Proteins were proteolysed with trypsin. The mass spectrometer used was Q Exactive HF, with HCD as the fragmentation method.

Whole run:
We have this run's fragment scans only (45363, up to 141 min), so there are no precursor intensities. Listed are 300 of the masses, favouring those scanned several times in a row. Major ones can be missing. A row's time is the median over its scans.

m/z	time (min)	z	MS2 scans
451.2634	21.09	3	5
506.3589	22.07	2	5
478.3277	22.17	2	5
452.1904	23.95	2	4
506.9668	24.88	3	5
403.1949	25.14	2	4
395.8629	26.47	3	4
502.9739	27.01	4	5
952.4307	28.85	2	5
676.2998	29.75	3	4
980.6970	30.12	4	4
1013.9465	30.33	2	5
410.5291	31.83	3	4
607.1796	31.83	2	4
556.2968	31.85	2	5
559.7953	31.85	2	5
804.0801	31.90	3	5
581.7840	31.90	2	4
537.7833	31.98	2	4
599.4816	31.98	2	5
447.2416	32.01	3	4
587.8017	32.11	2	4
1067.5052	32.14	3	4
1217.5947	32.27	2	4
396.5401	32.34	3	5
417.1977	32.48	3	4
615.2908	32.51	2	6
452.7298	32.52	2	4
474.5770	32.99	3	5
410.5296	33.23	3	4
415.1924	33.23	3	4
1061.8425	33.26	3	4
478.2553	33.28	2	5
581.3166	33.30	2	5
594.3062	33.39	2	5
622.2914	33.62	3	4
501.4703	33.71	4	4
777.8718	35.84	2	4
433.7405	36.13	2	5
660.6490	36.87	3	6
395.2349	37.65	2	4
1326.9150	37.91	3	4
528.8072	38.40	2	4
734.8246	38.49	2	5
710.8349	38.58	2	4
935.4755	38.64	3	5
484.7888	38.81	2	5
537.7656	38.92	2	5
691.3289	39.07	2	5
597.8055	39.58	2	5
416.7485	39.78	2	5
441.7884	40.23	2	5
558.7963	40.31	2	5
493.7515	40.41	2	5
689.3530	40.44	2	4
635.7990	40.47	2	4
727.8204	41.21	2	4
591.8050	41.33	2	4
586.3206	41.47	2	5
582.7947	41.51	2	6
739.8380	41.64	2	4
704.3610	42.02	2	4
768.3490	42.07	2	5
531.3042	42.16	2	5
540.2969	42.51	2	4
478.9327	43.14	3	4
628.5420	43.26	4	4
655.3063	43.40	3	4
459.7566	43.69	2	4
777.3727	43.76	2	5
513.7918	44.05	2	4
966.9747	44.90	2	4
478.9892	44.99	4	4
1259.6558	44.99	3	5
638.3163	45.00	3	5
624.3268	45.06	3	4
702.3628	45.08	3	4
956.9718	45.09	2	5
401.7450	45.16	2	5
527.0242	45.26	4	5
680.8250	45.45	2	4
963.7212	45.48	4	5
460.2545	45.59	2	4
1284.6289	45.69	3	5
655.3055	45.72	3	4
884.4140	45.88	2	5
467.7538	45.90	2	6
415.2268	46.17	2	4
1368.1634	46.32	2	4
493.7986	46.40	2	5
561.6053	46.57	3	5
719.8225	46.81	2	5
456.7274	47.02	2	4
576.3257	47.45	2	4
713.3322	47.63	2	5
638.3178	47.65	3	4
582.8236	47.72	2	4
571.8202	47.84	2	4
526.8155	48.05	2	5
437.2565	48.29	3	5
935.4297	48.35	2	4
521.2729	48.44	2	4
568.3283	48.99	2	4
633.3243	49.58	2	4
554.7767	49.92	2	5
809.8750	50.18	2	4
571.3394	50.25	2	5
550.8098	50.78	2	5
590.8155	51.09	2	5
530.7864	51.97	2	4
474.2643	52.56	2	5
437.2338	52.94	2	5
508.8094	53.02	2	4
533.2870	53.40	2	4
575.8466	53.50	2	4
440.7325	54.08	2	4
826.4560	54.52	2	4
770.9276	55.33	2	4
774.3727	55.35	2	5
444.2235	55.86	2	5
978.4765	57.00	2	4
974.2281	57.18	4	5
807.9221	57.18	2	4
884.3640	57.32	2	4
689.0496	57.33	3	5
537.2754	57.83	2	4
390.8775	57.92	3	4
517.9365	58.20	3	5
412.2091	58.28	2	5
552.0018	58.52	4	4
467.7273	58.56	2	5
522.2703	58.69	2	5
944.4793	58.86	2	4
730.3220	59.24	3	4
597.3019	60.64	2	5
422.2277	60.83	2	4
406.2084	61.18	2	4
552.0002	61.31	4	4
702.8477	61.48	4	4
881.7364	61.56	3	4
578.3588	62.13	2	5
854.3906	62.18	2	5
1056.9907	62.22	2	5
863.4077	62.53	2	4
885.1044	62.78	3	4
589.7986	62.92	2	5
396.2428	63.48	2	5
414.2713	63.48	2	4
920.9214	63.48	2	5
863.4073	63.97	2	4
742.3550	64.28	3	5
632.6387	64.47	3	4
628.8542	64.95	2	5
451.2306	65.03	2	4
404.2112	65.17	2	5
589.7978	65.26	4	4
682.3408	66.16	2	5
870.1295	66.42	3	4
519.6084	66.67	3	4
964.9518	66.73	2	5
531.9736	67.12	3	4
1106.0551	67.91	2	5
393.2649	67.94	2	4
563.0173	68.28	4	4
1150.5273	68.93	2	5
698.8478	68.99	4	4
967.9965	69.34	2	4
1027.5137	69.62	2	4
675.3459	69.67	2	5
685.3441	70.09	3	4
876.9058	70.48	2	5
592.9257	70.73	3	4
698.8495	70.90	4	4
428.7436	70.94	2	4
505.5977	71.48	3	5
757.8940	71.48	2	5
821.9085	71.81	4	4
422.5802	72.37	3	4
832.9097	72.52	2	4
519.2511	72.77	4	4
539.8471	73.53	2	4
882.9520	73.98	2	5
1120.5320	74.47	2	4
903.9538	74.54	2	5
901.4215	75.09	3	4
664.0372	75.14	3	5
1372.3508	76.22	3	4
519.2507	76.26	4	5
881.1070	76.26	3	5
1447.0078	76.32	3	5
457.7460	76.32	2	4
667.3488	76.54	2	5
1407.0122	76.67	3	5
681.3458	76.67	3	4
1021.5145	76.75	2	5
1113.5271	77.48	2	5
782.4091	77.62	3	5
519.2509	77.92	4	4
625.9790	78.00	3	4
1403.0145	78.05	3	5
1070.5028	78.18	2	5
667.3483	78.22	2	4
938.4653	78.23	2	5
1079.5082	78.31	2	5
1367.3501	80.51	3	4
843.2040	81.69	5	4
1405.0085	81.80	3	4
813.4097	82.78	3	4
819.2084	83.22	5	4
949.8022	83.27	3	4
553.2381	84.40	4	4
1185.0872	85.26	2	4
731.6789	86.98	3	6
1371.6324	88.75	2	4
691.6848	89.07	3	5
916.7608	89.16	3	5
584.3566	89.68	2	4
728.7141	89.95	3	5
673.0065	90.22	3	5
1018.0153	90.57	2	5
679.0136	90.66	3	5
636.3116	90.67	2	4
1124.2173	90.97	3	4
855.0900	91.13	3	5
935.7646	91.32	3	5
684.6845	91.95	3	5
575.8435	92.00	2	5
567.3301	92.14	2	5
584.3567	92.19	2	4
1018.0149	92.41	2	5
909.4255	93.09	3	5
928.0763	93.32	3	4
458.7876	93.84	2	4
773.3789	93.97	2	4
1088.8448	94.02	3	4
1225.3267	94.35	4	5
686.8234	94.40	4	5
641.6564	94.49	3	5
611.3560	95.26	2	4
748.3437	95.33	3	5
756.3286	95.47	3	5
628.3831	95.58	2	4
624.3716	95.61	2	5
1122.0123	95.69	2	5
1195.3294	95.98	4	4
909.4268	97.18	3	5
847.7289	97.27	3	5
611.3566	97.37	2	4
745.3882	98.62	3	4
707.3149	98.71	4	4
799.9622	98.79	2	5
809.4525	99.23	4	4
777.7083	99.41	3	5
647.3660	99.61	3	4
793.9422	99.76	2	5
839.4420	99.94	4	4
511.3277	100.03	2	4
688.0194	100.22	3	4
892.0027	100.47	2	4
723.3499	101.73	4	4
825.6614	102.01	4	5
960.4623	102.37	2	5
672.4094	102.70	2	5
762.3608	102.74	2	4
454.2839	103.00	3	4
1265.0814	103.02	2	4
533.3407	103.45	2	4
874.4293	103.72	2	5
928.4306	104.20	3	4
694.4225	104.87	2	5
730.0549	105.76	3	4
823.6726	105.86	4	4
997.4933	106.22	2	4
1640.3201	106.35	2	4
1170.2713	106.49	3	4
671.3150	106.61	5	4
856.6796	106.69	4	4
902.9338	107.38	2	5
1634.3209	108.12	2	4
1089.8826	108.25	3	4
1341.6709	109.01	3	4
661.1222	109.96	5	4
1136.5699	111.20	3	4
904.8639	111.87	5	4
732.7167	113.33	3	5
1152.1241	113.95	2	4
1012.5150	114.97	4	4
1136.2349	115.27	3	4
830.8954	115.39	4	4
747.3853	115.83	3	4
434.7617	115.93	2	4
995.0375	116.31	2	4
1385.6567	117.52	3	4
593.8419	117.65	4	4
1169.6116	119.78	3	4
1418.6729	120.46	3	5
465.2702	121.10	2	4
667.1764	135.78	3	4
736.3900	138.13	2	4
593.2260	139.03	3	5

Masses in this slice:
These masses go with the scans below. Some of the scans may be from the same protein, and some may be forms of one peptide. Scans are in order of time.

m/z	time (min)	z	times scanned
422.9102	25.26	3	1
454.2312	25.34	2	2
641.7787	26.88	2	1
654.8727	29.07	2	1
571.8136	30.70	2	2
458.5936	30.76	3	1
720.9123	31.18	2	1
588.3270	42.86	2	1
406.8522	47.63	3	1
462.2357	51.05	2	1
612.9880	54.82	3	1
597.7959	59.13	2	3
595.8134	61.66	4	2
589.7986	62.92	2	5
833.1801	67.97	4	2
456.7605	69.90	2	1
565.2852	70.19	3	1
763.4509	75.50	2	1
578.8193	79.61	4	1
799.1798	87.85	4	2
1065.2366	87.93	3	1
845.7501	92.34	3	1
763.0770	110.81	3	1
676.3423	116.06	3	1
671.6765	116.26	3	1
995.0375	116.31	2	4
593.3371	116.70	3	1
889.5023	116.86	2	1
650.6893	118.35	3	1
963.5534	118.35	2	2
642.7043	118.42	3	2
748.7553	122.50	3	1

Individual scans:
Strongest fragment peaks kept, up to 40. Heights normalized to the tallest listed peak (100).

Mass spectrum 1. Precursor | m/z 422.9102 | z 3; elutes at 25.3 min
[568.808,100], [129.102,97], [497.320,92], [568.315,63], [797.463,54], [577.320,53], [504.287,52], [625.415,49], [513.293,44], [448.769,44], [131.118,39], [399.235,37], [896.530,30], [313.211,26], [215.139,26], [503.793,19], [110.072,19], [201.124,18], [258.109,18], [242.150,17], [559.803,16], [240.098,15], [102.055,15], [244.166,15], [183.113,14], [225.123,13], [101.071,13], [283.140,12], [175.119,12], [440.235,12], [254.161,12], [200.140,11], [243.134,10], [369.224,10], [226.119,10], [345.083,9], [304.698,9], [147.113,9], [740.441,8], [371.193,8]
Fragment assignments:
| m/z | ion |
|---|---|
| 147.113 | y1 +K |
| 244.166 | y2 +P |
| 497.320 | y4 +PR |
| 625.415 | y5 +K |
| 313.211 | y5 2+ |
| 740.441 | y6 +D |
| 797.463 | y7 +G |
| 399.235 | y7 2+ |
| 896.530 | y8 +V |
| 448.769 | y8 2+ |
| 513.293 | y9 2+ +Q[Deamidated] |
| 577.320 | y10 2+ +Q |
| 242.150 | b2 +LQ |
| 371.193 | b3 +Q[Deamidated] |
| 129.102 | y1-H2O |
| 304.698 | y5-NH3 2+ |
| 504.287 | y9-H2O 2+ |
| 568.315 | y10-H2O 2+ |
| 568.808 | y10-NH3 2+ |
| 225.123 | b2-NH3 |
| 254.161 | internal PR |
| 258.109 | internal QQ[Deamidated] |
| 101.071 | imm. Q |
Proposed peptide: LQQ[Deamidated]VGDKPRPK
P(correct): 99%

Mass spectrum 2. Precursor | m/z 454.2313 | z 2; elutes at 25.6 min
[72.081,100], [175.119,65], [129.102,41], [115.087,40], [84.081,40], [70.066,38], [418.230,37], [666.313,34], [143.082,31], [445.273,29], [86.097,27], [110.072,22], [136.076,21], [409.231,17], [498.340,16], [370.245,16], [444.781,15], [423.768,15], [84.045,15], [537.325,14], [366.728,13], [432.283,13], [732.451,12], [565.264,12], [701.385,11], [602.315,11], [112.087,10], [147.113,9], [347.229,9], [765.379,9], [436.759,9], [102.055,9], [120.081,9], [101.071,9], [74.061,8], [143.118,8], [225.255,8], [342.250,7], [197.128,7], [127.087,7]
Fragment assignments:
| m/z | ion |
|---|---|
| 147.113 | y1 +K |
| 418.230 | y4 +PSS |
| 565.264 | y5 +M[Oxidation] |
| 666.313 | y6 +T |
| 765.379 | y7 +V |
| 143.082 | b2 +AA |
| 129.102 | y1-H2O |
| 602.315 | y6-CH4SO |
| 701.385 | y7-CH4SO |
| 115.087 | a2 |
| 70.066 | imm. P |
| 72.081 | imm. V |
| 74.061 | imm. T |
| 84.081 | imm. K-NH3 |
Proposed peptide: AAVTM[Oxidation]PSSK
P(correct): 99%

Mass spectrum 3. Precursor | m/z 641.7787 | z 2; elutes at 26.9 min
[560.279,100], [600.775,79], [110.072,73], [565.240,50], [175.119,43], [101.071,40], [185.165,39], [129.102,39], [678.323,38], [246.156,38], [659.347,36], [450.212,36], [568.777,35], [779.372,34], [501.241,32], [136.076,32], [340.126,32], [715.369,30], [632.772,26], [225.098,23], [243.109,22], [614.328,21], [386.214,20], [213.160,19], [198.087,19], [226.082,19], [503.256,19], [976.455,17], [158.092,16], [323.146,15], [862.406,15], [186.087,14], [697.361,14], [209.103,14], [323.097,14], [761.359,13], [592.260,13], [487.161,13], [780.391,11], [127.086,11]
Fragment assignments:
| m/z | ion |
|---|---|
| 175.119 | y1 +R |
| 450.212 | y3 +QM[Oxidation] |
| 565.240 | y4 +D |
| 678.323 | y5 +L |
| 779.372 | y6 +T |
| 243.109 | b2 +QN |
| 158.092 | y1-NH3 |
| 386.214 | y3-CH4SO |
| 501.241 | y4-CH4SO |
| 614.328 | y5-CH4SO |
| 715.369 | y6-CH4SO |
| 761.359 | y6-H2O |
| 862.406 | y7-CH4SO |
| 976.455 | y8-CH4SO |
| 225.098 | b2-H2O |
| 226.082 | b2-NH3 |
| 340.126 | b3-NH3 |
| 487.161 | b4-NH3 |
| 101.071 | a1 |
| 632.772 | prec-H2O 2+ |
Proposed peptide: QNNM[Oxidation]TLDQM[Oxidation]R
P(correct): 99%

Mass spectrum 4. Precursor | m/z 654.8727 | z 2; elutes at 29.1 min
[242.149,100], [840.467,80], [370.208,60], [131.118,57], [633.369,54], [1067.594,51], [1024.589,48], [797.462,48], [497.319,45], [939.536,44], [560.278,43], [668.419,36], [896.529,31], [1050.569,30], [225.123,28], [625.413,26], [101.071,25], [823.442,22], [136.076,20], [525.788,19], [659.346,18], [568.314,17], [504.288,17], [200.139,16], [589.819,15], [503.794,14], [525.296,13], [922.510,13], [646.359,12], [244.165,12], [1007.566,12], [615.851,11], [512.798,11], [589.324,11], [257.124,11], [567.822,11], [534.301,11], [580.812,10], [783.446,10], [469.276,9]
Compared with scan 1, the neutral mass is about 42.02 Da heavier. Recurring here: scan 1's b2, y2 and y4. Shifted by that mass, divided by the ion's charge: scan 1's y9 2+ to 534.301.
Fragment assignments:
| m/z | ion |
|---|---|
| 244.165 | y2 +PK |
| 497.319 | y4 +PR |
| 668.419 | y5 +K[Carbamyl] |
| 783.446 | y6 +D |
| 840.467 | y7 +G |
| 939.536 | y8 +V |
| 1067.594 | y9 +Q |
| 534.301 | y9 2+ |
| 242.149 | b2 +LQ |
| 370.208 | b3 +Q |
| 469.276 | b4 +V |
| 823.442 | y7-NH3 |
| 922.510 | y8-NH3 |
| 1050.569 | y9-NH3 |
| 525.296 | y9-H2O 2+ |
| 525.788 | y9-NH3 2+ |
| 589.324 | y10-H2O 2+ |
| 589.819 | y10-NH3 2+ |
| 225.123 | b2-NH3 |
| 646.359 | prec-NH3 2+ |
| 257.124 | internal QQ |
| 101.071 | imm. Q |
Proposed peptide: LQQVGDK[Carbamyl]PRPK
P(correct): 90%

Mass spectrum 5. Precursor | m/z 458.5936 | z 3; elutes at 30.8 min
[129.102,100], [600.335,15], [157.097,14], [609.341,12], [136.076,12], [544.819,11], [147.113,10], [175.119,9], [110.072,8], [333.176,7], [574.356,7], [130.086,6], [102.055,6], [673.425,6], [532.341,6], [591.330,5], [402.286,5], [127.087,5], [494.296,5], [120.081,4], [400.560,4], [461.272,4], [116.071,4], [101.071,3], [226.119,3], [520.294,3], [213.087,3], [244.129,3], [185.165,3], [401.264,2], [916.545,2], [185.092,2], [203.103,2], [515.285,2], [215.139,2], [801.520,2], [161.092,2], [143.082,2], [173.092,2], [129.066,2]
Fragment assignments:
| m/z | ion |
|---|---|
| 147.113 | y1 +K |
| 333.176 | y3 +GE |
| 461.272 | y4 +K |
| 574.356 | y5 +L |
| 673.425 | y6 +V |
| 801.520 | y7 +K |
| 401.264 | y7 2+ |
| 916.545 | y8 +D |
| 494.296 | y9 2+ +A |
| 544.819 | y10 2+ +T |
| 609.341 | y11 2+ +E |
| 157.097 | b2 +GV |
| 130.086 | y1-NH3 |
| 600.335 | y11-H2O 2+ |
| 129.102 | a2 |
| 173.092 | internal TA |
| 244.129 | internal DK |
| 102.055 | imm. E |
Proposed peptide: GVETADKVLKGEK
P(correct): 99%

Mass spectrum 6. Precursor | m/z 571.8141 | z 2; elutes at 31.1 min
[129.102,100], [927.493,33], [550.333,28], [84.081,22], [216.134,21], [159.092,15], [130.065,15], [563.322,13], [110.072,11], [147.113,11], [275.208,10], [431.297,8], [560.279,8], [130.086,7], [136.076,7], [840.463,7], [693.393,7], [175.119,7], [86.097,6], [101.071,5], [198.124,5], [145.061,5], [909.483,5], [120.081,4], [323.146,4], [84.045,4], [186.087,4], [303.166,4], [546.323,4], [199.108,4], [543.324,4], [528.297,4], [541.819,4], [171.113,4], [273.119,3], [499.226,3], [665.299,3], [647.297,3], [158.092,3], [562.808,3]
Fragment assignments:
| m/z | ion |
|---|---|
| 147.113 | y1 +K |
| 275.208 | y2 +K |
| 431.297 | y4 +GV |
| 546.323 | y5 +D |
| 693.393 | y6 +F |
| 840.463 | y7 +F |
| 927.493 | y8 +S |
| 528.297 | y9 2+ +K |
| 216.134 | b2 +SK |
| 303.166 | b3 +S |
| 129.102 | y1-H2O |
| 130.086 | y1-NH3 |
| 909.483 | y8-H2O |
| 198.124 | b2-H2O |
| 199.108 | b2-NH3 |
| 562.808 | prec-H2O 2+ |
| 84.081 | imm. K-NH3 |
| 120.081 | imm. F |
Proposed peptide: SKSFFDGVKK
P(correct): 99%

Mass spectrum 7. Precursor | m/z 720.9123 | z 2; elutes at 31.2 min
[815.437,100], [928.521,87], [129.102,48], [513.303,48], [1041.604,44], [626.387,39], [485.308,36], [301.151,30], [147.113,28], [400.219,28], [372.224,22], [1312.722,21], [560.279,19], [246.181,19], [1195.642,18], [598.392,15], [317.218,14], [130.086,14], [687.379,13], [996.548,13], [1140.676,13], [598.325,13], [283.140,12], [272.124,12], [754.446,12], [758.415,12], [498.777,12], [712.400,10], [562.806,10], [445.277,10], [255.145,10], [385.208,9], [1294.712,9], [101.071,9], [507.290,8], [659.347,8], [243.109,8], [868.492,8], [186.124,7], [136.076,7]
Fragment assignments:
| m/z | ion |
|---|---|
| 147.113 | y1 +K |
| 928.521 | y9 |
| 1041.604 | y10 +I |
| 1140.676 | y11 +V |
| 1312.722 | y13 +GD |
| 186.124 | b2 +KG |
| 301.151 | b3 +D |
| 400.219 | b4 +V |
| 513.303 | b5 +I |
| 1294.712 | b13 |
| 129.102 | y1-H2O |
| 130.086 | y1-NH3 |
| 283.140 | b3-H2O |
| 372.224 | a4 |
| 485.308 | a5 |
| 712.400 | prec-NH3 2+ |
| 243.109 | internal NQ |
| 272.124 | internal GDV |
| 385.208 | internal GDVI |
| 101.071 | imm. Q |
Proposed peptide: KGDVIVGANQQAIK
P(correct): 90%

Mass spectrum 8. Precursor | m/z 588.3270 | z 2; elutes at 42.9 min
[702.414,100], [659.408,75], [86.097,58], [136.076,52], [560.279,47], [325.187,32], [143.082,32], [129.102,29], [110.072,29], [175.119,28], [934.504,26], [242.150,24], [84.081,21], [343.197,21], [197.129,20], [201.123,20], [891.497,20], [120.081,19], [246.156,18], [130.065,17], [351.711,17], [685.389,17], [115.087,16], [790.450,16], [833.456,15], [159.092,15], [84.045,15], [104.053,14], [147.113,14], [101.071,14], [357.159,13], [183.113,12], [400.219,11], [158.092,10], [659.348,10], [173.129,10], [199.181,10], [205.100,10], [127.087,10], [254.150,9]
Against scan 2, the neutral mass is about 268.19 Da heavier. Shared peaks include that scan's b2 and y1. Moved by the same mass: that scan's y5 to 833.456 (y7 here), y6 to 934.504 (y8 here).
Fragment assignments:
| m/z | ion |
|---|---|
| 147.113 | y1 +K |
| 702.414 | y6 |
| 351.711 | y6 2+ |
| 833.456 | y7 +M |
| 934.504 | y8 +T |
| 143.082 | b2 +AA |
| 242.150 | b3 +V |
| 343.197 | b4 +T |
| 129.102 | y1-H2O |
| 685.389 | y6-NH3 |
| 325.187 | b4-H2O |
| 115.087 | a2 |
| 173.129 | internal VT-CO |
| 183.113 | internal VT-H2O |
| 201.123 | internal VT |
| 84.081 | imm. K-NH3 |
| 86.097 | imm. L/I |
| 104.053 | imm. M |
Proposed peptide: AAVTMPSSK[Carbamyl]LK
P(correct): 90%

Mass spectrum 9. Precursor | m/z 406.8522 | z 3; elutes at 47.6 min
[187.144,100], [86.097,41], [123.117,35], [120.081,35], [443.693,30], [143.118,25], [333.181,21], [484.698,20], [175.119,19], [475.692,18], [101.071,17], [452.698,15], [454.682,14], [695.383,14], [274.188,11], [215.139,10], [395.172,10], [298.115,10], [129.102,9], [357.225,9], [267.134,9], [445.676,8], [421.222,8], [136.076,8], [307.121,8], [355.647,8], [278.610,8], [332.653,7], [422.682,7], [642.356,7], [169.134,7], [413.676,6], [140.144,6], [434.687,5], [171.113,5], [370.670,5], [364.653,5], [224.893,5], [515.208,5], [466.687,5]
Fragment assignments:
| m/z | ion |
|---|---|
| 175.119 | y1 +R |
| 274.188 | y2 +V |
| 421.222 | y3 +M[Oxidation] |
| 364.653 | y6 2+ +PGE[Cation:Al] |
| 215.139 | b2 +TL |
| 357.225 | y3-CH4SO |
| 278.610 | y4-H2O 2+ |
| 307.121 | y5-H2O 2+ |
| 332.653 | y6-CH4SO 2+ |
| 355.647 | y6-H2O 2+ |
| 187.144 | a2 |
| 86.097 | imm. L/I |
| 120.081 | imm. F |
Proposed peptide: TLFEPGEM[Oxidation]VR and an aluminium ion in place of three protons (+23.958 Da), position not fixed by the fragments
P(correct): 90%

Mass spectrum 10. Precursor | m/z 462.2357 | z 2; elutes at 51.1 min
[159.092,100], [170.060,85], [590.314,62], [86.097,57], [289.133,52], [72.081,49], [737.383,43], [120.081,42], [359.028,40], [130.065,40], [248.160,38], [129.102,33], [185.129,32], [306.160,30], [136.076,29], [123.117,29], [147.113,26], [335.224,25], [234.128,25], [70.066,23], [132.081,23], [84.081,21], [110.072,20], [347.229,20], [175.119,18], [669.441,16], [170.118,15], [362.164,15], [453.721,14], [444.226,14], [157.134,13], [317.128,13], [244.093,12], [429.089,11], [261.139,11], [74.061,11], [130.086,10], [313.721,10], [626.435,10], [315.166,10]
Fragment assignments:
| m/z | ion |
|---|---|
| 147.113 | y1 +K |
| 248.160 | y2 +T |
| 347.229 | y3 +V |
| 590.314 | y6 +GAD |
| 737.383 | y7 +F |
| 129.102 | y1-H2O |
| 130.086 | y1-NH3 |
| 306.160 | a2 |
| 453.721 | prec-NH3 2+ |
| 244.093 | internal GAD |
| 72.081 | imm. V |
| 74.061 | imm. T |
| 84.081 | imm. K-NH3 |
| 120.081 | imm. F |
| 159.092 | imm. W |
Proposed peptide: WFGADVTK
P(correct): 99%

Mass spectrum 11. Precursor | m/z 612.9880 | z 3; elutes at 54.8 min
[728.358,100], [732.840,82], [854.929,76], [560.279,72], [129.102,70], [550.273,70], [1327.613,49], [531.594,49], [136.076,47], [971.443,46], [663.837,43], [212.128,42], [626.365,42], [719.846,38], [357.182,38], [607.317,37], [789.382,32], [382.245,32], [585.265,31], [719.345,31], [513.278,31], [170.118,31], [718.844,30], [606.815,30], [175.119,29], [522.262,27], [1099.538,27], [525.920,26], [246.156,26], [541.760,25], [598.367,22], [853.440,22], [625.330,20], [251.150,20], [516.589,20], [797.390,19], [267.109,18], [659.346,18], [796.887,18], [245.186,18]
Fragment assignments:
| m/z | ion |
|---|---|
| 245.186 | y2 +LI |
| 382.245 | y3 +H |
| 625.330 | y5 +NE |
| 853.440 | y7 +DI |
| 854.929 | y15 2+ |
| 357.182 | b6 2+ |
| 1099.538 | b10 |
| 550.273 | b10 2+ |
| 606.815 | b11 2+ +I |
| 663.837 | b12 2+ +N |
| 728.358 | b13 2+ +E |
| 796.887 | b14 2+ +H |
| 797.390 | y14-H2O 2+ |
| 541.760 | b10-NH3 2+ |
| 719.846 | b13-NH3 2+ |
| 607.317 | prec-NH3 3+ |
| 251.150 | internal HL |
| 267.109 | internal EH |
| 585.265 | internal PERSD |
Proposed peptide: KPERSDLSADINEHLI
P(correct): 99%

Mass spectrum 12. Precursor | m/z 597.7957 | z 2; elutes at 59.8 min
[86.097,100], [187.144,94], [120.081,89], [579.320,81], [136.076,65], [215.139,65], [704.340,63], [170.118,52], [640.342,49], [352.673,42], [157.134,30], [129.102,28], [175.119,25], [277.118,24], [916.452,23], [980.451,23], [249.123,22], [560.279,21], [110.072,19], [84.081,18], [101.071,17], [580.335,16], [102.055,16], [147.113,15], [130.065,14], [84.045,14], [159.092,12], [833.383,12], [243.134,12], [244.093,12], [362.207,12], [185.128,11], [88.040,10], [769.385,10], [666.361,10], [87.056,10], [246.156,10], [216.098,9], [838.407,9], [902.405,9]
Compared with scan 9, the neutral mass is about 23.96 Da lighter. The peaks in common include scan 9's b2 and y1. Moved by the same mass, divided by the ion's charge: that scan's y6 2+ to 352.673.
Fragment assignments:
| m/z | ion |
|---|---|
| 175.119 | y1 +R |
| 704.340 | y6 |
| 352.673 | y6 2+ |
| 833.383 | y7 +E |
| 980.451 | y8 +F |
| 215.139 | b2 +TL |
| 362.207 | b3 +F |
| 640.342 | y6-CH4SO |
| 769.385 | y7-CH4SO |
| 916.452 | y8-CH4SO |
| 187.144 | a2 |
| 249.123 | internal FE-CO |
| 277.118 | internal FE |
| 84.045 | imm. E-H2O |
| 86.097 | imm. L/I |
| 102.055 | imm. E |
| 120.081 | imm. F |
Proposed peptide: TLFEPGEM[Oxidation]VR
P(correct): 90%

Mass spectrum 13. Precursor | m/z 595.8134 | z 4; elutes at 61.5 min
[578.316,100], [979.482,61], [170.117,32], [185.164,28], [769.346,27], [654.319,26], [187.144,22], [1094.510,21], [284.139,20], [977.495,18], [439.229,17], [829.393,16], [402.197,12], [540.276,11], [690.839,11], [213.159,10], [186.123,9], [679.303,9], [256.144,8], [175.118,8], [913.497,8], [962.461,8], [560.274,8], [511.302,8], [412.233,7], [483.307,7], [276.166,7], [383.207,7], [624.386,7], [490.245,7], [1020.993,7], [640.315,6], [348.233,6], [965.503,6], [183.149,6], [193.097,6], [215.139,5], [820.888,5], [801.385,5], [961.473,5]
Fragment assignments:
| m/z | ion |
|---|---|
| 979.482 | y8 |
| 490.245 | y8 2+ |
| 1094.510 | y9 +D |
| 640.315 | y11 2+ +GK |
| 690.839 | y12 2+ +T |
| 829.393 | y15 2+ +GGY |
| 213.159 | b2 +LV |
| 624.386 | b5 +KPW |
| 961.473 | y8-H2O |
| 962.461 | y8-NH3 |
| 977.495 | b18-H2O 2+ |
| 185.164 | a2 |
| 383.207 | internal PWV |
| 402.197 | internal TGKD |
| 412.233 | internal KPW |
| 511.302 | internal VKPW |
Proposed peptide: LVKPWVGGYTGKDPMDNIYVK
P(correct): 90%

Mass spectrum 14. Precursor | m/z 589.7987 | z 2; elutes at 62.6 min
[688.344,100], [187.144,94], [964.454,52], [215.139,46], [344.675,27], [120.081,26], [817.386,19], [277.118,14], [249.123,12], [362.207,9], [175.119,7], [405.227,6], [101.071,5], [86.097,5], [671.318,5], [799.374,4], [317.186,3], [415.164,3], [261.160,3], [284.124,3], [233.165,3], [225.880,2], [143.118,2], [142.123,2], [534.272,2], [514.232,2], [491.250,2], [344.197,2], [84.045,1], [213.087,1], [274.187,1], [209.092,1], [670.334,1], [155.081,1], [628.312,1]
Compared with scan 12, this peptide measures about 15.99 Da lighter. The peaks in common include that scan's b2, b3 and y1. Shifted by that mass, divided by the ion's charge: scan 12's y6 to 688.344, y6 2+ to 344.675, y7 to 817.386, y8 to 964.454.
Fragment assignments:
| m/z | ion |
|---|---|
| 175.119 | y1 +R |
| 274.187 | y2 +V |
| 405.227 | y3 +M |
| 534.272 | y4 +E |
| 688.344 | y6 +PG |
| 344.675 | y6 2+ |
| 817.386 | y7 +E |
| 964.454 | y8 +F |
| 215.139 | b2 +TL |
| 362.207 | b3 +F |
| 491.250 | b4 +E |
| 670.334 | y6-H2O |
| 671.318 | y6-NH3 |
| 799.374 | y7-H2O |
| 344.197 | b3-H2O |
| 187.144 | a2 |
| 155.081 | internal PG |
| 233.165 | internal LF-CO |
| 249.123 | internal FE-CO |
| 261.160 | internal LF |
| 277.118 | internal FE |
| 284.124 | internal EPG |
| 415.164 | internal PGEM |
| 514.232 | internal PGEMV |
| 84.045 | imm. E-H2O |
| 86.097 | imm. L/I |
| 120.081 | imm. F |
Proposed peptide: TLFEPGEMVR
P(correct): 99%

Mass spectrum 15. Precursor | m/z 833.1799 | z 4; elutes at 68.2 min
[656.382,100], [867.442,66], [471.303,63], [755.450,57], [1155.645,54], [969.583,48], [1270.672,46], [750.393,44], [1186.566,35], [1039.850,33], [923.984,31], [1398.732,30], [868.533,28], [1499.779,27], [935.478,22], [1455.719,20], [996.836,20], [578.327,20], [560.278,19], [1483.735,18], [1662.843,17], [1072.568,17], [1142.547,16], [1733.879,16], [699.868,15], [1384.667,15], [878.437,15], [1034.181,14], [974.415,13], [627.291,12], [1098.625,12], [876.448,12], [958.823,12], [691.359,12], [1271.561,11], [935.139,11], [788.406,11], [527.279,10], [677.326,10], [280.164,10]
Fragment assignments:
| m/z | ion |
|---|---|
| 471.303 | y4 |
| 656.382 | y6 +GQ |
| 755.450 | y7 +V |
| 868.533 | y8 +L |
| 969.583 | y9 +T |
| 1098.625 | y10 +E |
| 1155.645 | y11 +G |
| 578.327 | y11 2+ |
| 1270.672 | y12 +D |
| 1398.732 | y13 +Q |
| 699.868 | y13 2+ |
| 1499.779 | y14 +T |
| 750.393 | y14 2+ |
| 1662.843 | y15 +Y |
| 1733.879 | y16 +A |
| 867.442 | y16 2+ |
| 923.984 | y17 2+ +I |
| 1072.568 | y20 2+ +PSI |
| 935.139 | y26 3+ |
| 958.823 | y27 3+ +A |
| 996.836 | y28 3+ +N |
| 1039.850 | y29 3+ +E |
| 527.279 | b5 |
| 1186.566 | b11 |
| 1483.735 | b14 +PSI |
| 691.359 | y13-NH3 2+ |
| 935.478 | y26 3+ 13C |
Proposed peptide: VLENAEGDRTTPSIIAYTQDGETLVGQPAKR
P(correct): 99%

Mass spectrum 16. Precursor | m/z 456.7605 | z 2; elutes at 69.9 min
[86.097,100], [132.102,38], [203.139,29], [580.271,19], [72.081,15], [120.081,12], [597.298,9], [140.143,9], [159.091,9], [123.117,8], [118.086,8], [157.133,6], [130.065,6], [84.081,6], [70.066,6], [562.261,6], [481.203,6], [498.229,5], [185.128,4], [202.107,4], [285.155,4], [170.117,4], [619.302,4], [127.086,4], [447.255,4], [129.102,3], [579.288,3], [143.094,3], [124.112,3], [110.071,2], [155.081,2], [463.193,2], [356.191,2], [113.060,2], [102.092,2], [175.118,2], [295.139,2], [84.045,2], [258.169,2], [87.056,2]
Fragment assignments:
| m/z | ion |
|---|---|
| 132.102 | y1 +L |
| 203.139 | y2 +A |
| 155.081 | b2 +GP |
| 498.229 | b6 |
| 597.298 | b7 +V |
| 185.128 | y2-H2O |
| 295.139 | b4-H2O |
| 481.203 | b6-NH3 |
| 579.288 | b7-H2O |
| 580.271 | b7-NH3 |
| 127.086 | a2 |
| 285.155 | internal ANV |
| 356.191 | internal AANV |
| 70.066 | imm. P |
| 72.081 | imm. V |
| 86.097 | imm. L/I |
| 87.056 | imm. N |
Proposed peptide: GPSAANVIAL
P(correct): 99%

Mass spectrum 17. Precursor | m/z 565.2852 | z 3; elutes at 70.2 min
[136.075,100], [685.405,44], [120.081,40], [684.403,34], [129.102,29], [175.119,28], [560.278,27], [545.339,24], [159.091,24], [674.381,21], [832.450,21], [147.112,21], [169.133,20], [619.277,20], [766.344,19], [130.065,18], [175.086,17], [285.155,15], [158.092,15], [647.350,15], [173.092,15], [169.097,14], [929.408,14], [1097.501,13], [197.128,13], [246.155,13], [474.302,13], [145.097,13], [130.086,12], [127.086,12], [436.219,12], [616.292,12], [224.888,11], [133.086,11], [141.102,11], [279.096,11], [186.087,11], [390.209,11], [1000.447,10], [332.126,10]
Fragment assignments:
| m/z | ion |
|---|---|
| 175.119 | y1 +R |
| 474.302 | y4 +TVV |
| 545.339 | y5 +A |
| 674.381 | y6 +E |
| 832.450 | y8 +SA |
| 158.092 | y1-NH3 |
| 616.292 | b5-H2O |
Proposed peptide: LK[Carbamyl]MMSPMSAEATVVR
P(correct): 25%
Runners-up: [Carbamyl]-LKMMSPMSAEATVVR (prob. 15%)
The fragments leave the site open.

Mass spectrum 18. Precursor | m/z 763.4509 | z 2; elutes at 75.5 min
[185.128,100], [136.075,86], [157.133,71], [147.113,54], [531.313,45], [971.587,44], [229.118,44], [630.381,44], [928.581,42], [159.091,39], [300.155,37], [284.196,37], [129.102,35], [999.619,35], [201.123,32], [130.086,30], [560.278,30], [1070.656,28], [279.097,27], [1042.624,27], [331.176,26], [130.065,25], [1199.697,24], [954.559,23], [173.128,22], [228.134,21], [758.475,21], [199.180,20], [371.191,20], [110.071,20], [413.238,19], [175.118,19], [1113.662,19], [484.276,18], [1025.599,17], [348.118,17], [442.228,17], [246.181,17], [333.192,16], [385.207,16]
Fragment assignments:
| m/z | ion |
|---|---|
| 147.113 | y1 +K |
| 246.181 | y2 +V |
| 531.313 | y5 +GDI |
| 630.381 | y6 +V |
| 971.587 | y9 +GLK[Carbamyl] |
| 1042.624 | y10 +A |
| 1113.662 | y11 +A |
| 185.128 | b2 +AI |
| 284.196 | b3 +V |
| 413.238 | b4 +E |
| 484.276 | b5 +A |
| 129.102 | y1-H2O |
| 130.086 | y1-NH3 |
| 954.559 | y9-NH3 |
| 1025.599 | y10-NH3 |
| 157.133 | a2 |
| 201.123 | internal VE-CO |
| 229.118 | internal VE |
| 300.155 | internal VEA |
| 371.191 | internal VEAA |
| 385.207 | internal VGDI |
Proposed peptide: AIVEAAGLK[Carbamyl]VGDIVK
P(correct): 85%

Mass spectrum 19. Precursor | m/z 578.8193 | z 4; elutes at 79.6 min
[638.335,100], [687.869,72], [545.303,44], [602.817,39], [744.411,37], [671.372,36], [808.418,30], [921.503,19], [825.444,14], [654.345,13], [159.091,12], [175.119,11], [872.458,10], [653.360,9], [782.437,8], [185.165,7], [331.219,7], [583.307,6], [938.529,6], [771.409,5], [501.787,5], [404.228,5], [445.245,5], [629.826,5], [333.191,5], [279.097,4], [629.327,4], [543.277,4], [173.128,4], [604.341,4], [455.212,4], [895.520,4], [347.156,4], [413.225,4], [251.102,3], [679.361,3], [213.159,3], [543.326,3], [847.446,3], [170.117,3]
Fragment assignments:
| m/z | ion |
|---|---|
| 175.119 | y1 +R |
| 331.219 | y2 +R |
| 445.245 | y7 2+ |
| 501.787 | y8 2+ +I |
| 545.303 | y9 2+ +S |
| 602.817 | y10 2+ +D |
| 638.335 | y11 2+ +A |
| 687.869 | y12 2+ +V |
| 744.411 | y13 2+ +L |
| 653.360 | y17 3+ |
| 583.307 | b5 |
| 654.345 | b6 +A |
| 825.444 | b7 +K[Carbamyl] |
| 413.225 | b7 2+ |
| 938.529 | b8 +L |
| 771.409 | y6-NH3 |
| 872.458 | y7-NH3 |
| 629.327 | y11-H2O 2+ |
| 629.826 | y11-NH3 2+ |
| 679.361 | y12-NH3 2+ |
| 808.418 | b7-NH3 |
| 921.503 | b8-NH3 |
| 185.165 | internal LV-CO |
| 213.159 | internal LV |
| 455.212 | internal PELD |
Proposed peptide: KPELDAK[Carbamyl]LVADSITSQLERR
P(correct): 90%

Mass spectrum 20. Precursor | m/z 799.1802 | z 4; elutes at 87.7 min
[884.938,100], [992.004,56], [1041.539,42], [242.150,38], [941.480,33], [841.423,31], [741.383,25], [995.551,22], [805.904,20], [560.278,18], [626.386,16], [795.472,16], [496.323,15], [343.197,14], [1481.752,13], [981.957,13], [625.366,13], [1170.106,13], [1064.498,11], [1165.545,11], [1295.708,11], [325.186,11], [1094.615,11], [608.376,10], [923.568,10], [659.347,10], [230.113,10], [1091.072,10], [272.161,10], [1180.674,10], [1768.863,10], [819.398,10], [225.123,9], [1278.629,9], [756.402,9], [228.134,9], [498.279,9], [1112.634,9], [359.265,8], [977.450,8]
Fragment assignments: no ion series assigned
Proposed peptide: none found

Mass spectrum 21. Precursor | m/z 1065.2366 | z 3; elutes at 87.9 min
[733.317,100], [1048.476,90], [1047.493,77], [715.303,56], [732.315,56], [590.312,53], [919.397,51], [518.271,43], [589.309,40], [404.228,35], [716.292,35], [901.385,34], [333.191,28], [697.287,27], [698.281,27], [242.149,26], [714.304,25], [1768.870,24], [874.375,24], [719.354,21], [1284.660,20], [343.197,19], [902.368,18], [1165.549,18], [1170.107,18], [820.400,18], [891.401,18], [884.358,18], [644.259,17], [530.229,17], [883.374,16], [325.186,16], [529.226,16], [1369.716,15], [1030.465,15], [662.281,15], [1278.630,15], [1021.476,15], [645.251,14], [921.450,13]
Fragment assignments:
| m/z | ion |
|---|---|
| 1768.870 | y16 |
| 1170.107 | y22 2+ |
| 1284.660 | y24 2+ +TQ |
| 1369.716 | y26 2+ +GL |
| 242.149 | b2 +LQ |
| 343.197 | b3 +T |
| 325.186 | b3-H2O |
Proposed peptide: LQTLGLTQGTVVTIAAEGEDEQKAVEH[Oxidation]LVK
P(correct): 25%

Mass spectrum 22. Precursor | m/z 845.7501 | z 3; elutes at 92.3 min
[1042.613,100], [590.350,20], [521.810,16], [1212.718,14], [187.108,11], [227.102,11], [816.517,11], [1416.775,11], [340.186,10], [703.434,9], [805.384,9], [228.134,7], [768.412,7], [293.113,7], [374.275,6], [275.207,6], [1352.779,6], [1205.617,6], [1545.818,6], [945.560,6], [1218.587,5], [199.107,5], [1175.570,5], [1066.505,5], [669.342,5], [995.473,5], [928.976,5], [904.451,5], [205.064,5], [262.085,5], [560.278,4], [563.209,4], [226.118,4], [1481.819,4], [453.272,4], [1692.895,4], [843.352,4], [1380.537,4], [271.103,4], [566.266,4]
Fragment assignments: no ion series assigned
Proposed peptide: unassigned

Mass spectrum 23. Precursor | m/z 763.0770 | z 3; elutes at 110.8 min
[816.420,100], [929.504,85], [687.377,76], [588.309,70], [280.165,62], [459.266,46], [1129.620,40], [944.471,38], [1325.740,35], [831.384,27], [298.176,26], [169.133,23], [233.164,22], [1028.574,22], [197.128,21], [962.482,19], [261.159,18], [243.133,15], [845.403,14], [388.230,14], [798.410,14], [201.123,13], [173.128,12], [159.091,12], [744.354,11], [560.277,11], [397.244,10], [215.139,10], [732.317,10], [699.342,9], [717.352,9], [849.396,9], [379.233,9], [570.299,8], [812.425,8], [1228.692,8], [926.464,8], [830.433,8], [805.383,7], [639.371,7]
Fragment assignments:
| m/z | ion |
|---|---|
| 388.230 | y3 +NRV |
| 459.266 | y4 +A |
| 588.309 | y5 +E |
| 687.377 | y6 +V |
| 816.420 | y7 +E |
| 929.504 | y8 +I |
| 1028.574 | y9 +V |
| 1129.620 | y10 +T |
| 1228.692 | y11 +V |
| 1325.740 | y12 +P |
| 261.159 | b2 +IF |
| 849.396 | b8 |
| 962.482 | b9 +I |
| 570.299 | y5-H2O |
| 798.410 | y7-H2O |
| 744.354 | b7-H2O |
| 831.384 | b8-H2O |
| 944.471 | b9-H2O |
| 233.164 | a2 |
| 169.133 | internal PV-CO |
| 173.128 | internal SI-CO |
| 197.128 | internal PV |
| 201.123 | internal SI |
| 215.139 | internal IE-CO |
| 243.133 | internal IE |
| 280.165 | internal SIP-H2O |
| 298.176 | internal SIP |
| 397.244 | internal VSIP |
| 639.371 | internal PVTVIE |
Proposed peptide: IFTEDGVSIPVTVIEVEANRV
P(correct): 99%

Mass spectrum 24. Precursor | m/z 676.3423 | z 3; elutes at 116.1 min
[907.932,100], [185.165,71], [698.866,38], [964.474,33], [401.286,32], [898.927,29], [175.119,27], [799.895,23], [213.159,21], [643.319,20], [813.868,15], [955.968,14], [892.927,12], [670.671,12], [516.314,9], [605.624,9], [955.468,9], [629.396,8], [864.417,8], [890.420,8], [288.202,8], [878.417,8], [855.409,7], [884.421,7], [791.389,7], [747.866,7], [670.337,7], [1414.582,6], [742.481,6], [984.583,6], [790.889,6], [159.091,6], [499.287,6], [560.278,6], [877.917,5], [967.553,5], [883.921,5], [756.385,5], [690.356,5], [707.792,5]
Fragment assignments:
| m/z | ion |
|---|---|
| 175.119 | y1 +R |
| 288.202 | y2 +L |
| 401.286 | y3 +I |
| 516.314 | y4 +D |
| 629.396 | y5 +L |
| 742.481 | y6 +L |
| 984.583 | y8 +NQ |
| 756.385 | y12 2+ |
| 799.895 | y13 2+ +S |
| 864.417 | y14 2+ +E |
| 907.932 | y15 2+ +S |
| 605.624 | y15 3+ |
| 964.474 | y16 2+ +L |
| 643.319 | y16 3+ |
| 213.159 | b2 +VL |
| 499.287 | y4-NH3 |
| 967.553 | y8-NH3 |
| 747.866 | y12-NH3 2+ |
| 790.889 | y13-H2O 2+ |
| 791.389 | y13-NH3 2+ |
| 855.409 | y14-H2O 2+ |
| 898.927 | y15-H2O 2+ |
| 955.468 | y16-H2O 2+ |
| 955.968 | y16-NH3 2+ |
| 185.165 | a2 |
| 670.337 | prec-H2O 3+ |
| 670.671 | prec-NH3 3+ |
Proposed peptide: VLSESDFQVNQLLDILR plus a calcium ion in place of two protons (+37.947 Da), site not determined
P(correct): 90%

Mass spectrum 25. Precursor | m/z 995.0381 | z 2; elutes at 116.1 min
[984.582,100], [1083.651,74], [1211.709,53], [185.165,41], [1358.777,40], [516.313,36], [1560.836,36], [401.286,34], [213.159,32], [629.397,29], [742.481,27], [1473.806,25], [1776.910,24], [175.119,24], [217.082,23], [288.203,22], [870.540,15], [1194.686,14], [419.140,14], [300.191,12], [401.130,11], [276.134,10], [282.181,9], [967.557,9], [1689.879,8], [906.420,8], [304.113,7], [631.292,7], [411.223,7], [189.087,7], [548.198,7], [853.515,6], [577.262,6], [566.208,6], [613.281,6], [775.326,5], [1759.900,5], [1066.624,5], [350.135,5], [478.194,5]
Relative to scan 24, this peptide measures about 37.94 Da lighter. The peaks in common include scan 24's b2, y1, y2, y3, y4, y5, y6 and y8.
Fragment assignments:
| m/z | ion |
|---|---|
| 175.119 | y1 +R |
| 288.203 | y2 +L |
| 401.286 | y3 +I |
| 516.313 | y4 +D |
| 629.397 | y5 +L |
| 742.481 | y6 +L |
| 870.540 | y7 +Q |
| 984.582 | y8 +N |
| 1083.651 | y9 +V |
| 1211.709 | y10 +Q |
| 1358.777 | y11 +F |
| 1473.806 | y12 +D |
| 1560.836 | y13 +S |
| 1689.879 | y14 +E |
| 1776.910 | y15 +S |
| 213.159 | b2 +VL |
| 300.191 | b3 +S |
| 631.292 | b6 +ESD |
| 906.420 | b8 +FQ |
| 853.515 | y7-NH3 |
| 967.557 | y8-NH3 |
| 1066.624 | y9-NH3 |
| 1194.686 | y10-NH3 |
| 282.181 | b3-H2O |
| 411.223 | b4-H2O |
| 613.281 | b6-H2O |
| 185.165 | a2 |
| 189.087 | internal SE-CO |
| 217.082 | internal SE |
| 276.134 | internal FQ |
| 304.113 | internal SES |
| 350.135 | internal SDF |
| 419.140 | internal SESD |
| 478.194 | internal SDFQ |
Proposed peptide: VLSESDFQVNQLLDILR
P(correct): 99%

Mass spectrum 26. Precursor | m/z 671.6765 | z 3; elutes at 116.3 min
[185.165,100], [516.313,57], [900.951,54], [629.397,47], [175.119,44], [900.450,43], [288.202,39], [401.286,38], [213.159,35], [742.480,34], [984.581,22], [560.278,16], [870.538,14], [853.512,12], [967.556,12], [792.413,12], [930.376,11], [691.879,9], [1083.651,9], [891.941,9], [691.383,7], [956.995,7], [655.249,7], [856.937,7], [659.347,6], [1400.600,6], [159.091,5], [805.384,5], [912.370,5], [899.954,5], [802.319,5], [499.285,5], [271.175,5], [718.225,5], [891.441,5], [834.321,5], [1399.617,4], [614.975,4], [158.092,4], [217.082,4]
Relative to scan 25, the neutral mass is about 23.95 Da heavier. Recurring here: scan 25's y2, y3, y4, y5, y6, y7, y8 and y9. Shifted by that mass: that scan's b6 to 655.249, b8 to 930.376.
Fragment assignments:
| m/z | ion |
|---|---|
| 175.119 | y1 +R |
| 288.202 | y2 +L |
| 401.286 | y3 +I |
| 516.313 | y4 +D |
| 629.397 | y5 +L |
| 742.480 | y6 +L |
| 870.538 | y7 +Q |
| 984.581 | y8 +N |
| 1083.651 | y9 +V |
| 213.159 | b2 +VL |
| 655.249 | b6 |
| 802.319 | b7 +F |
| 930.376 | b8 +Q |
| 158.092 | y1-NH3 |
| 271.175 | y2-NH3 |
| 499.285 | y4-NH3 |
| 853.512 | y7-NH3 |
| 967.556 | y8-NH3 |
| 891.941 | y15-H2O 2+ |
| 912.370 | b8-H2O |
| 185.165 | a2 |
Proposed peptide: VLSESDFQVNQLLDILR plus an aluminium ion in place of three protons (+23.958 Da), site not determined
P(correct): 90%

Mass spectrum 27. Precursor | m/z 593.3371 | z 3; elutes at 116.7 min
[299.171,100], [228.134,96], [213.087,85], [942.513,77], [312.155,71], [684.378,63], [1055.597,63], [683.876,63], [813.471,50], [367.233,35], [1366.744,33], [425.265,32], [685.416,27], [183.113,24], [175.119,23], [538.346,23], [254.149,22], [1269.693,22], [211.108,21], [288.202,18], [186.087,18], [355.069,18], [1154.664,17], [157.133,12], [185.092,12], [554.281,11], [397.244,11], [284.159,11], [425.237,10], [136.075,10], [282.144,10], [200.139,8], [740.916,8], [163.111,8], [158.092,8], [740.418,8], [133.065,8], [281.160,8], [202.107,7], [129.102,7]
Fragment assignments:
| m/z | ion |
|---|---|
| 175.119 | y1 +R |
| 288.202 | y2 +L |
| 425.265 | y3 +H |
| 538.346 | y4 +I |
| 685.416 | y5 +F |
| 813.471 | y6 +Q |
| 942.513 | y7 +E |
| 1055.597 | y8 +L |
| 1154.664 | y9 +V |
| 1269.693 | y10 +D |
| 1366.744 | y11 +P |
| 683.876 | y11 2+ |
| 740.418 | y12 2+ +L |
| 228.134 | b2 +LN |
| 299.171 | b3 +A |
| 158.092 | y1-NH3 |
| 211.108 | b2-NH3 |
| 281.160 | b3-H2O |
| 282.144 | b3-NH3 |
| 200.139 | a2 |
| 185.092 | internal PD-CO |
| 186.087 | internal NA |
| 213.087 | internal PD |
| 312.155 | internal PDV |
| 425.237 | internal LPDV |
| 554.281 | internal PDVLE |
| 684.378 | y11 2+ 13C |
| 740.916 | y12 2+ 13C |
Proposed peptide: LNALPDVLEQFIHLR
P(correct): 99%

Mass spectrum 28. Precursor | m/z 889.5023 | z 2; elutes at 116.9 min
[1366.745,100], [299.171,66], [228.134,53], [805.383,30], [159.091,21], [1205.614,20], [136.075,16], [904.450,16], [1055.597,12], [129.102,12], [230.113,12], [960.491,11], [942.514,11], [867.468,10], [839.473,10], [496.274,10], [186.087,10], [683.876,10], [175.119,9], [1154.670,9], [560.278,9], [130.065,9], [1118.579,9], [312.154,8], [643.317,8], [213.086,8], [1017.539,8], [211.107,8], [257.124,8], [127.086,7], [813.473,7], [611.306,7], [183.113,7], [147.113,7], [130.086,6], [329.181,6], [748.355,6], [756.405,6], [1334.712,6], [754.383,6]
The same neutral mass as scan 27, in a different charge state and at about the same time. Recurring here: scan 27's b3, y1, y6, y7, y8, y9, y11 and y11 2+.
Fragment assignments:
| m/z | ion |
|---|---|
| 175.119 | y1 +R |
| 813.473 | y6 |
| 942.514 | y7 +E |
| 1055.597 | y8 +L |
| 1154.670 | y9 +V |
| 1366.745 | y11 +PD |
| 683.876 | y11 2+ |
| 228.134 | b2 +LN |
| 299.171 | b3 +A |
| 211.107 | b2-NH3 |
| 186.087 | internal NA |
| 213.086 | internal PD |
| 312.154 | internal PDV |
Proposed peptide: LNALPDVLEQFIHLR
P(correct): 99%

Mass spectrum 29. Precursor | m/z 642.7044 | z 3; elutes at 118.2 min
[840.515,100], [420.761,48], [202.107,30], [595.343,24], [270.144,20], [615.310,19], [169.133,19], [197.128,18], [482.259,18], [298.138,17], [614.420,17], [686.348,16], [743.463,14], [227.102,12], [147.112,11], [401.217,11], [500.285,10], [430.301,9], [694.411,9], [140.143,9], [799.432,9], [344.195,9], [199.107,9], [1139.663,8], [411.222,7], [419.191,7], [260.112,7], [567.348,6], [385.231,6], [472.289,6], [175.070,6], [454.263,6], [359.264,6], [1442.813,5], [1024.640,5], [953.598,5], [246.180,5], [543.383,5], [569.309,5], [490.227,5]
Fragment assignments:
| m/z | ion |
|---|---|
| 147.112 | y1 +K |
| 246.180 | y2 +V |
| 359.264 | y3 +L |
| 430.301 | y4 +A |
| 543.383 | y5 +L |
| 614.420 | y6 +A |
| 743.463 | y7 +E |
| 840.515 | y8 +P |
| 420.761 | y8 2+ |
| 953.598 | y9 +L |
| 1024.640 | y10 +A |
| 1139.663 | y11 +D |
| 1442.813 | y14 +FGV |
| 270.144 | b3-H2O |
| 169.133 | internal VP-CO |
| 197.128 | internal VP |
| 199.107 | internal PE-CO |
| 227.102 | internal PE |
| 298.138 | internal PEA |
| 344.195 | internal PVF |
| 401.217 | internal PVFG |
| 411.222 | internal ALPE |
| 419.191 | internal FGVD |
| 482.259 | internal PEALA |
| 500.285 | internal PVFGV |
| 595.343 | internal PEALAL |
| 615.310 | internal PVFGVD |
Proposed peptide: TSVPVFGVDALPEALALVK
P(correct): 99%

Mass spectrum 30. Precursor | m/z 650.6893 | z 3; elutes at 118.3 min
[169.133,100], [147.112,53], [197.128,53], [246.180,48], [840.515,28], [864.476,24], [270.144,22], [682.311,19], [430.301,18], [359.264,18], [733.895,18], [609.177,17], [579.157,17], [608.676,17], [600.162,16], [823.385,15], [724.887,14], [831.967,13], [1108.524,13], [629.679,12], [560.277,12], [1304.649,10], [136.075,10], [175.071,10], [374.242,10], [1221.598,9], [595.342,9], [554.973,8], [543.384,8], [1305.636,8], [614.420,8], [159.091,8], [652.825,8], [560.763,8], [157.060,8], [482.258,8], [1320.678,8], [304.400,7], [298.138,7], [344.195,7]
Against scan 29, this peptide measures about 23.95 Da heavier. Recurring here: that scan's y1, y2, y3, y4, y5, y6 and y8.
Fragment assignments:
| m/z | ion |
|---|---|
| 147.112 | y1 +K |
| 246.180 | y2 +V |
| 359.264 | y3 +L |
| 430.301 | y4 +A |
| 543.384 | y5 +L |
| 614.420 | y6 +A |
| 840.515 | y8 +PE |
| 733.895 | y14 2+ |
| 554.973 | y16 3+ +PV |
| 724.887 | y14-H2O 2+ |
| 270.144 | b3-H2O |
| 298.138 | internal PEA |
| 344.195 | internal PVF |
| 482.258 | internal PEALA |
| 595.342 | internal PEALAL |
Proposed peptide: TSVPVFGVDALPEALALVK with an aluminium ion in place of three protons (+23.958 Da) (unlocalised)
P(correct): 90%

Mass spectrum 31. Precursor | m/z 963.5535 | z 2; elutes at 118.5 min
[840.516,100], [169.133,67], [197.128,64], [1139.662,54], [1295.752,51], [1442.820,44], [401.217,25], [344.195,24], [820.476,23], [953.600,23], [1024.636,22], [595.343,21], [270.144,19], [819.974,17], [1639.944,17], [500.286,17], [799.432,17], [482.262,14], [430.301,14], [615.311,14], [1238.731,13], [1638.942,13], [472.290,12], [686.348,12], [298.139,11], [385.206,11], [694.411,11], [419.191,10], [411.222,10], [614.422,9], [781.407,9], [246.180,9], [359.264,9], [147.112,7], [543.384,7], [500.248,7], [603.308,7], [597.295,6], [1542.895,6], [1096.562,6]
Same neutral mass as scan 29, in a different charge state and at about the same time. Shared peaks include that scan's y4, y5, y6, y8, y9, y10, y11 and y14.
Fragment assignments:
| m/z | ion |
|---|---|
| 147.112 | y1 +K |
| 246.180 | y2 +V |
| 359.264 | y3 +L |
| 430.301 | y4 +A |
| 543.384 | y5 +L |
| 614.422 | y6 +A |
| 840.516 | y8 +PE |
| 953.600 | y9 +L |
| 1024.636 | y10 +A |
| 1139.662 | y11 +D |
| 1238.731 | y12 +V |
| 1295.752 | y13 +G |
| 1442.820 | y14 +F |
| 1638.942 | y16 +PV |
| 819.974 | y16 2+ |
| 385.206 | b4 |
| 270.144 | b3-H2O |
| 169.133 | internal VP-CO |
| 197.128 | internal VP |
| 298.139 | internal PEA |
| 344.195 | internal PVF |
| 401.217 | internal PVFG |
| 411.222 | internal ALPE |
| 419.191 | internal FGVD |
| 482.262 | internal PEALA |
| 500.286 | internal PVFGV |
| 595.343 | internal PEALAL |
| 615.311 | internal PVFGVD |
| 820.476 | y16 2+ 13C |
| 1639.944 | y16 13C |
Proposed peptide: TSVPVFGVDALPEALALVK
P(correct): 99%

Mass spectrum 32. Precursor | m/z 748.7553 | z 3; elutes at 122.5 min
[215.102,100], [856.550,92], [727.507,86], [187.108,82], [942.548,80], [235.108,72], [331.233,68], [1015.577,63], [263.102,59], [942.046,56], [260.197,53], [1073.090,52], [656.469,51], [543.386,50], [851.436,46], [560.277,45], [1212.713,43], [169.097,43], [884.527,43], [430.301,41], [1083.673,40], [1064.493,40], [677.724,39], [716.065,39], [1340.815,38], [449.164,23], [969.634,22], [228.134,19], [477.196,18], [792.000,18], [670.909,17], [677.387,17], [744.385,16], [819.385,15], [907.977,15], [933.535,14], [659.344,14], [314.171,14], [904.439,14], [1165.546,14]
Fragment assignments:
| m/z | ion |
|---|---|
| 260.197 | y2 +LK |
| 331.233 | y3 +A |
| 430.301 | y4 +V |
| 543.386 | y5 +L |
| 656.469 | y6 +L |
| 727.507 | y7 +A |
| 856.550 | y8 +E |
| 969.634 | y9 +L |
| 1083.673 | y10 +N |
| 1212.713 | y11 +E |
| 1340.815 | y12 +K |
| 670.909 | y12 2+ |
| 884.527 | y16 2+ |
| 942.046 | y17 2+ +D |
| 1015.577 | y18 2+ +F |
| 677.387 | y18 3+ |
| 1073.090 | y19 2+ +D |
| 215.102 | b2 +VD |
| 477.196 | b4 +FD |
| 904.439 | b8 |
| 851.436 | b15 2+ |
| 907.977 | b16 2+ +L |
| 933.535 | y17-NH3 2+ |
| 187.108 | a2 |
| 228.134 | internal NL |
| 235.108 | internal DF-CO |
| 263.102 | internal DF |
| 314.171 | internal LEA |
| 449.164 | internal DFDA |
| 677.724 | y18 3+ 13C |
| 942.548 | y17 2+ 13C |
Proposed peptide: VDFDADKLKENLEALLVALK
P(correct): 99%

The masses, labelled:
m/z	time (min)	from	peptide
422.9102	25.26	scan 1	LQQ[Deamidated]VGDKPRPK
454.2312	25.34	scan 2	AAVTM[Oxidation]PSSK
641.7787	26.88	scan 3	QNNM[Oxidation]TLDQM[Oxidation]R
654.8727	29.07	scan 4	LQQVGDK[Carbamyl]PRPK
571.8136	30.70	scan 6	SKSFFDGVKK
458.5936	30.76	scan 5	GVETADKVLKGEK
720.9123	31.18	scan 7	KGDVIVGANQQAIK
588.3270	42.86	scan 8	AAVTMPSSK[Carbamyl]LK
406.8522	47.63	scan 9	TLFEPGEM[Oxidation]VR + an aluminium ion in place of three protons (+23.958 Da) (site open)
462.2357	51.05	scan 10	WFGADVTK
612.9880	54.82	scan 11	KPERSDLSADINEHLI
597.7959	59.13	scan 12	TLFEPGEM[Oxidation]VR
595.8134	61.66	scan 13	LVKPWVGGYTGKDPMDNIYVK
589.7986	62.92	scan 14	TLFEPGEMVR
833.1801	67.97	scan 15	VLENAEGDRTTPSIIAYTQDGETLVGQPAKR
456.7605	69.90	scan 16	GPSAANVIAL
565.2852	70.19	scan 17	LK[Carbamyl]MMSPMSAEATVVR (only a guess)
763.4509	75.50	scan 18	AIVEAAGLK[Carbamyl]VGDIVK
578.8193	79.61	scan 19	KPELDAK[Carbamyl]LVADSITSQLERR
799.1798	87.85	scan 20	no label
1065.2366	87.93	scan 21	LQTLGLTQGTVVTIAAEGEDEQKAVEH[Oxidation]LVK (only a guess)
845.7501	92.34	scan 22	no label
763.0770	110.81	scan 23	IFTEDGVSIPVTVIEVEANRV
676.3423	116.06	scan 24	VLSESDFQVNQLLDILR plus a calcium ion in place of two protons (+37.947 Da), site not determined
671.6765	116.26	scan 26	VLSESDFQVNQLLDILR, carrying an aluminium ion in place of three protons (+23.958 Da) at an undetermined site
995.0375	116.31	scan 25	VLSESDFQVNQLLDILR
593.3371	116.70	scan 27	LNALPDVLEQFIHLR
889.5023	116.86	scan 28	LNALPDVLEQFIHLR
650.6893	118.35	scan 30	TSVPVFGVDALPEALALVK, carrying an aluminium ion in place of three protons (+23.958 Da) at an undetermined site
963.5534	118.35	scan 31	TSVPVFGVDALPEALALVK
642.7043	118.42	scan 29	TSVPVFGVDALPEALALVK
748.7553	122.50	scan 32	VDFDADKLKENLEALLVALK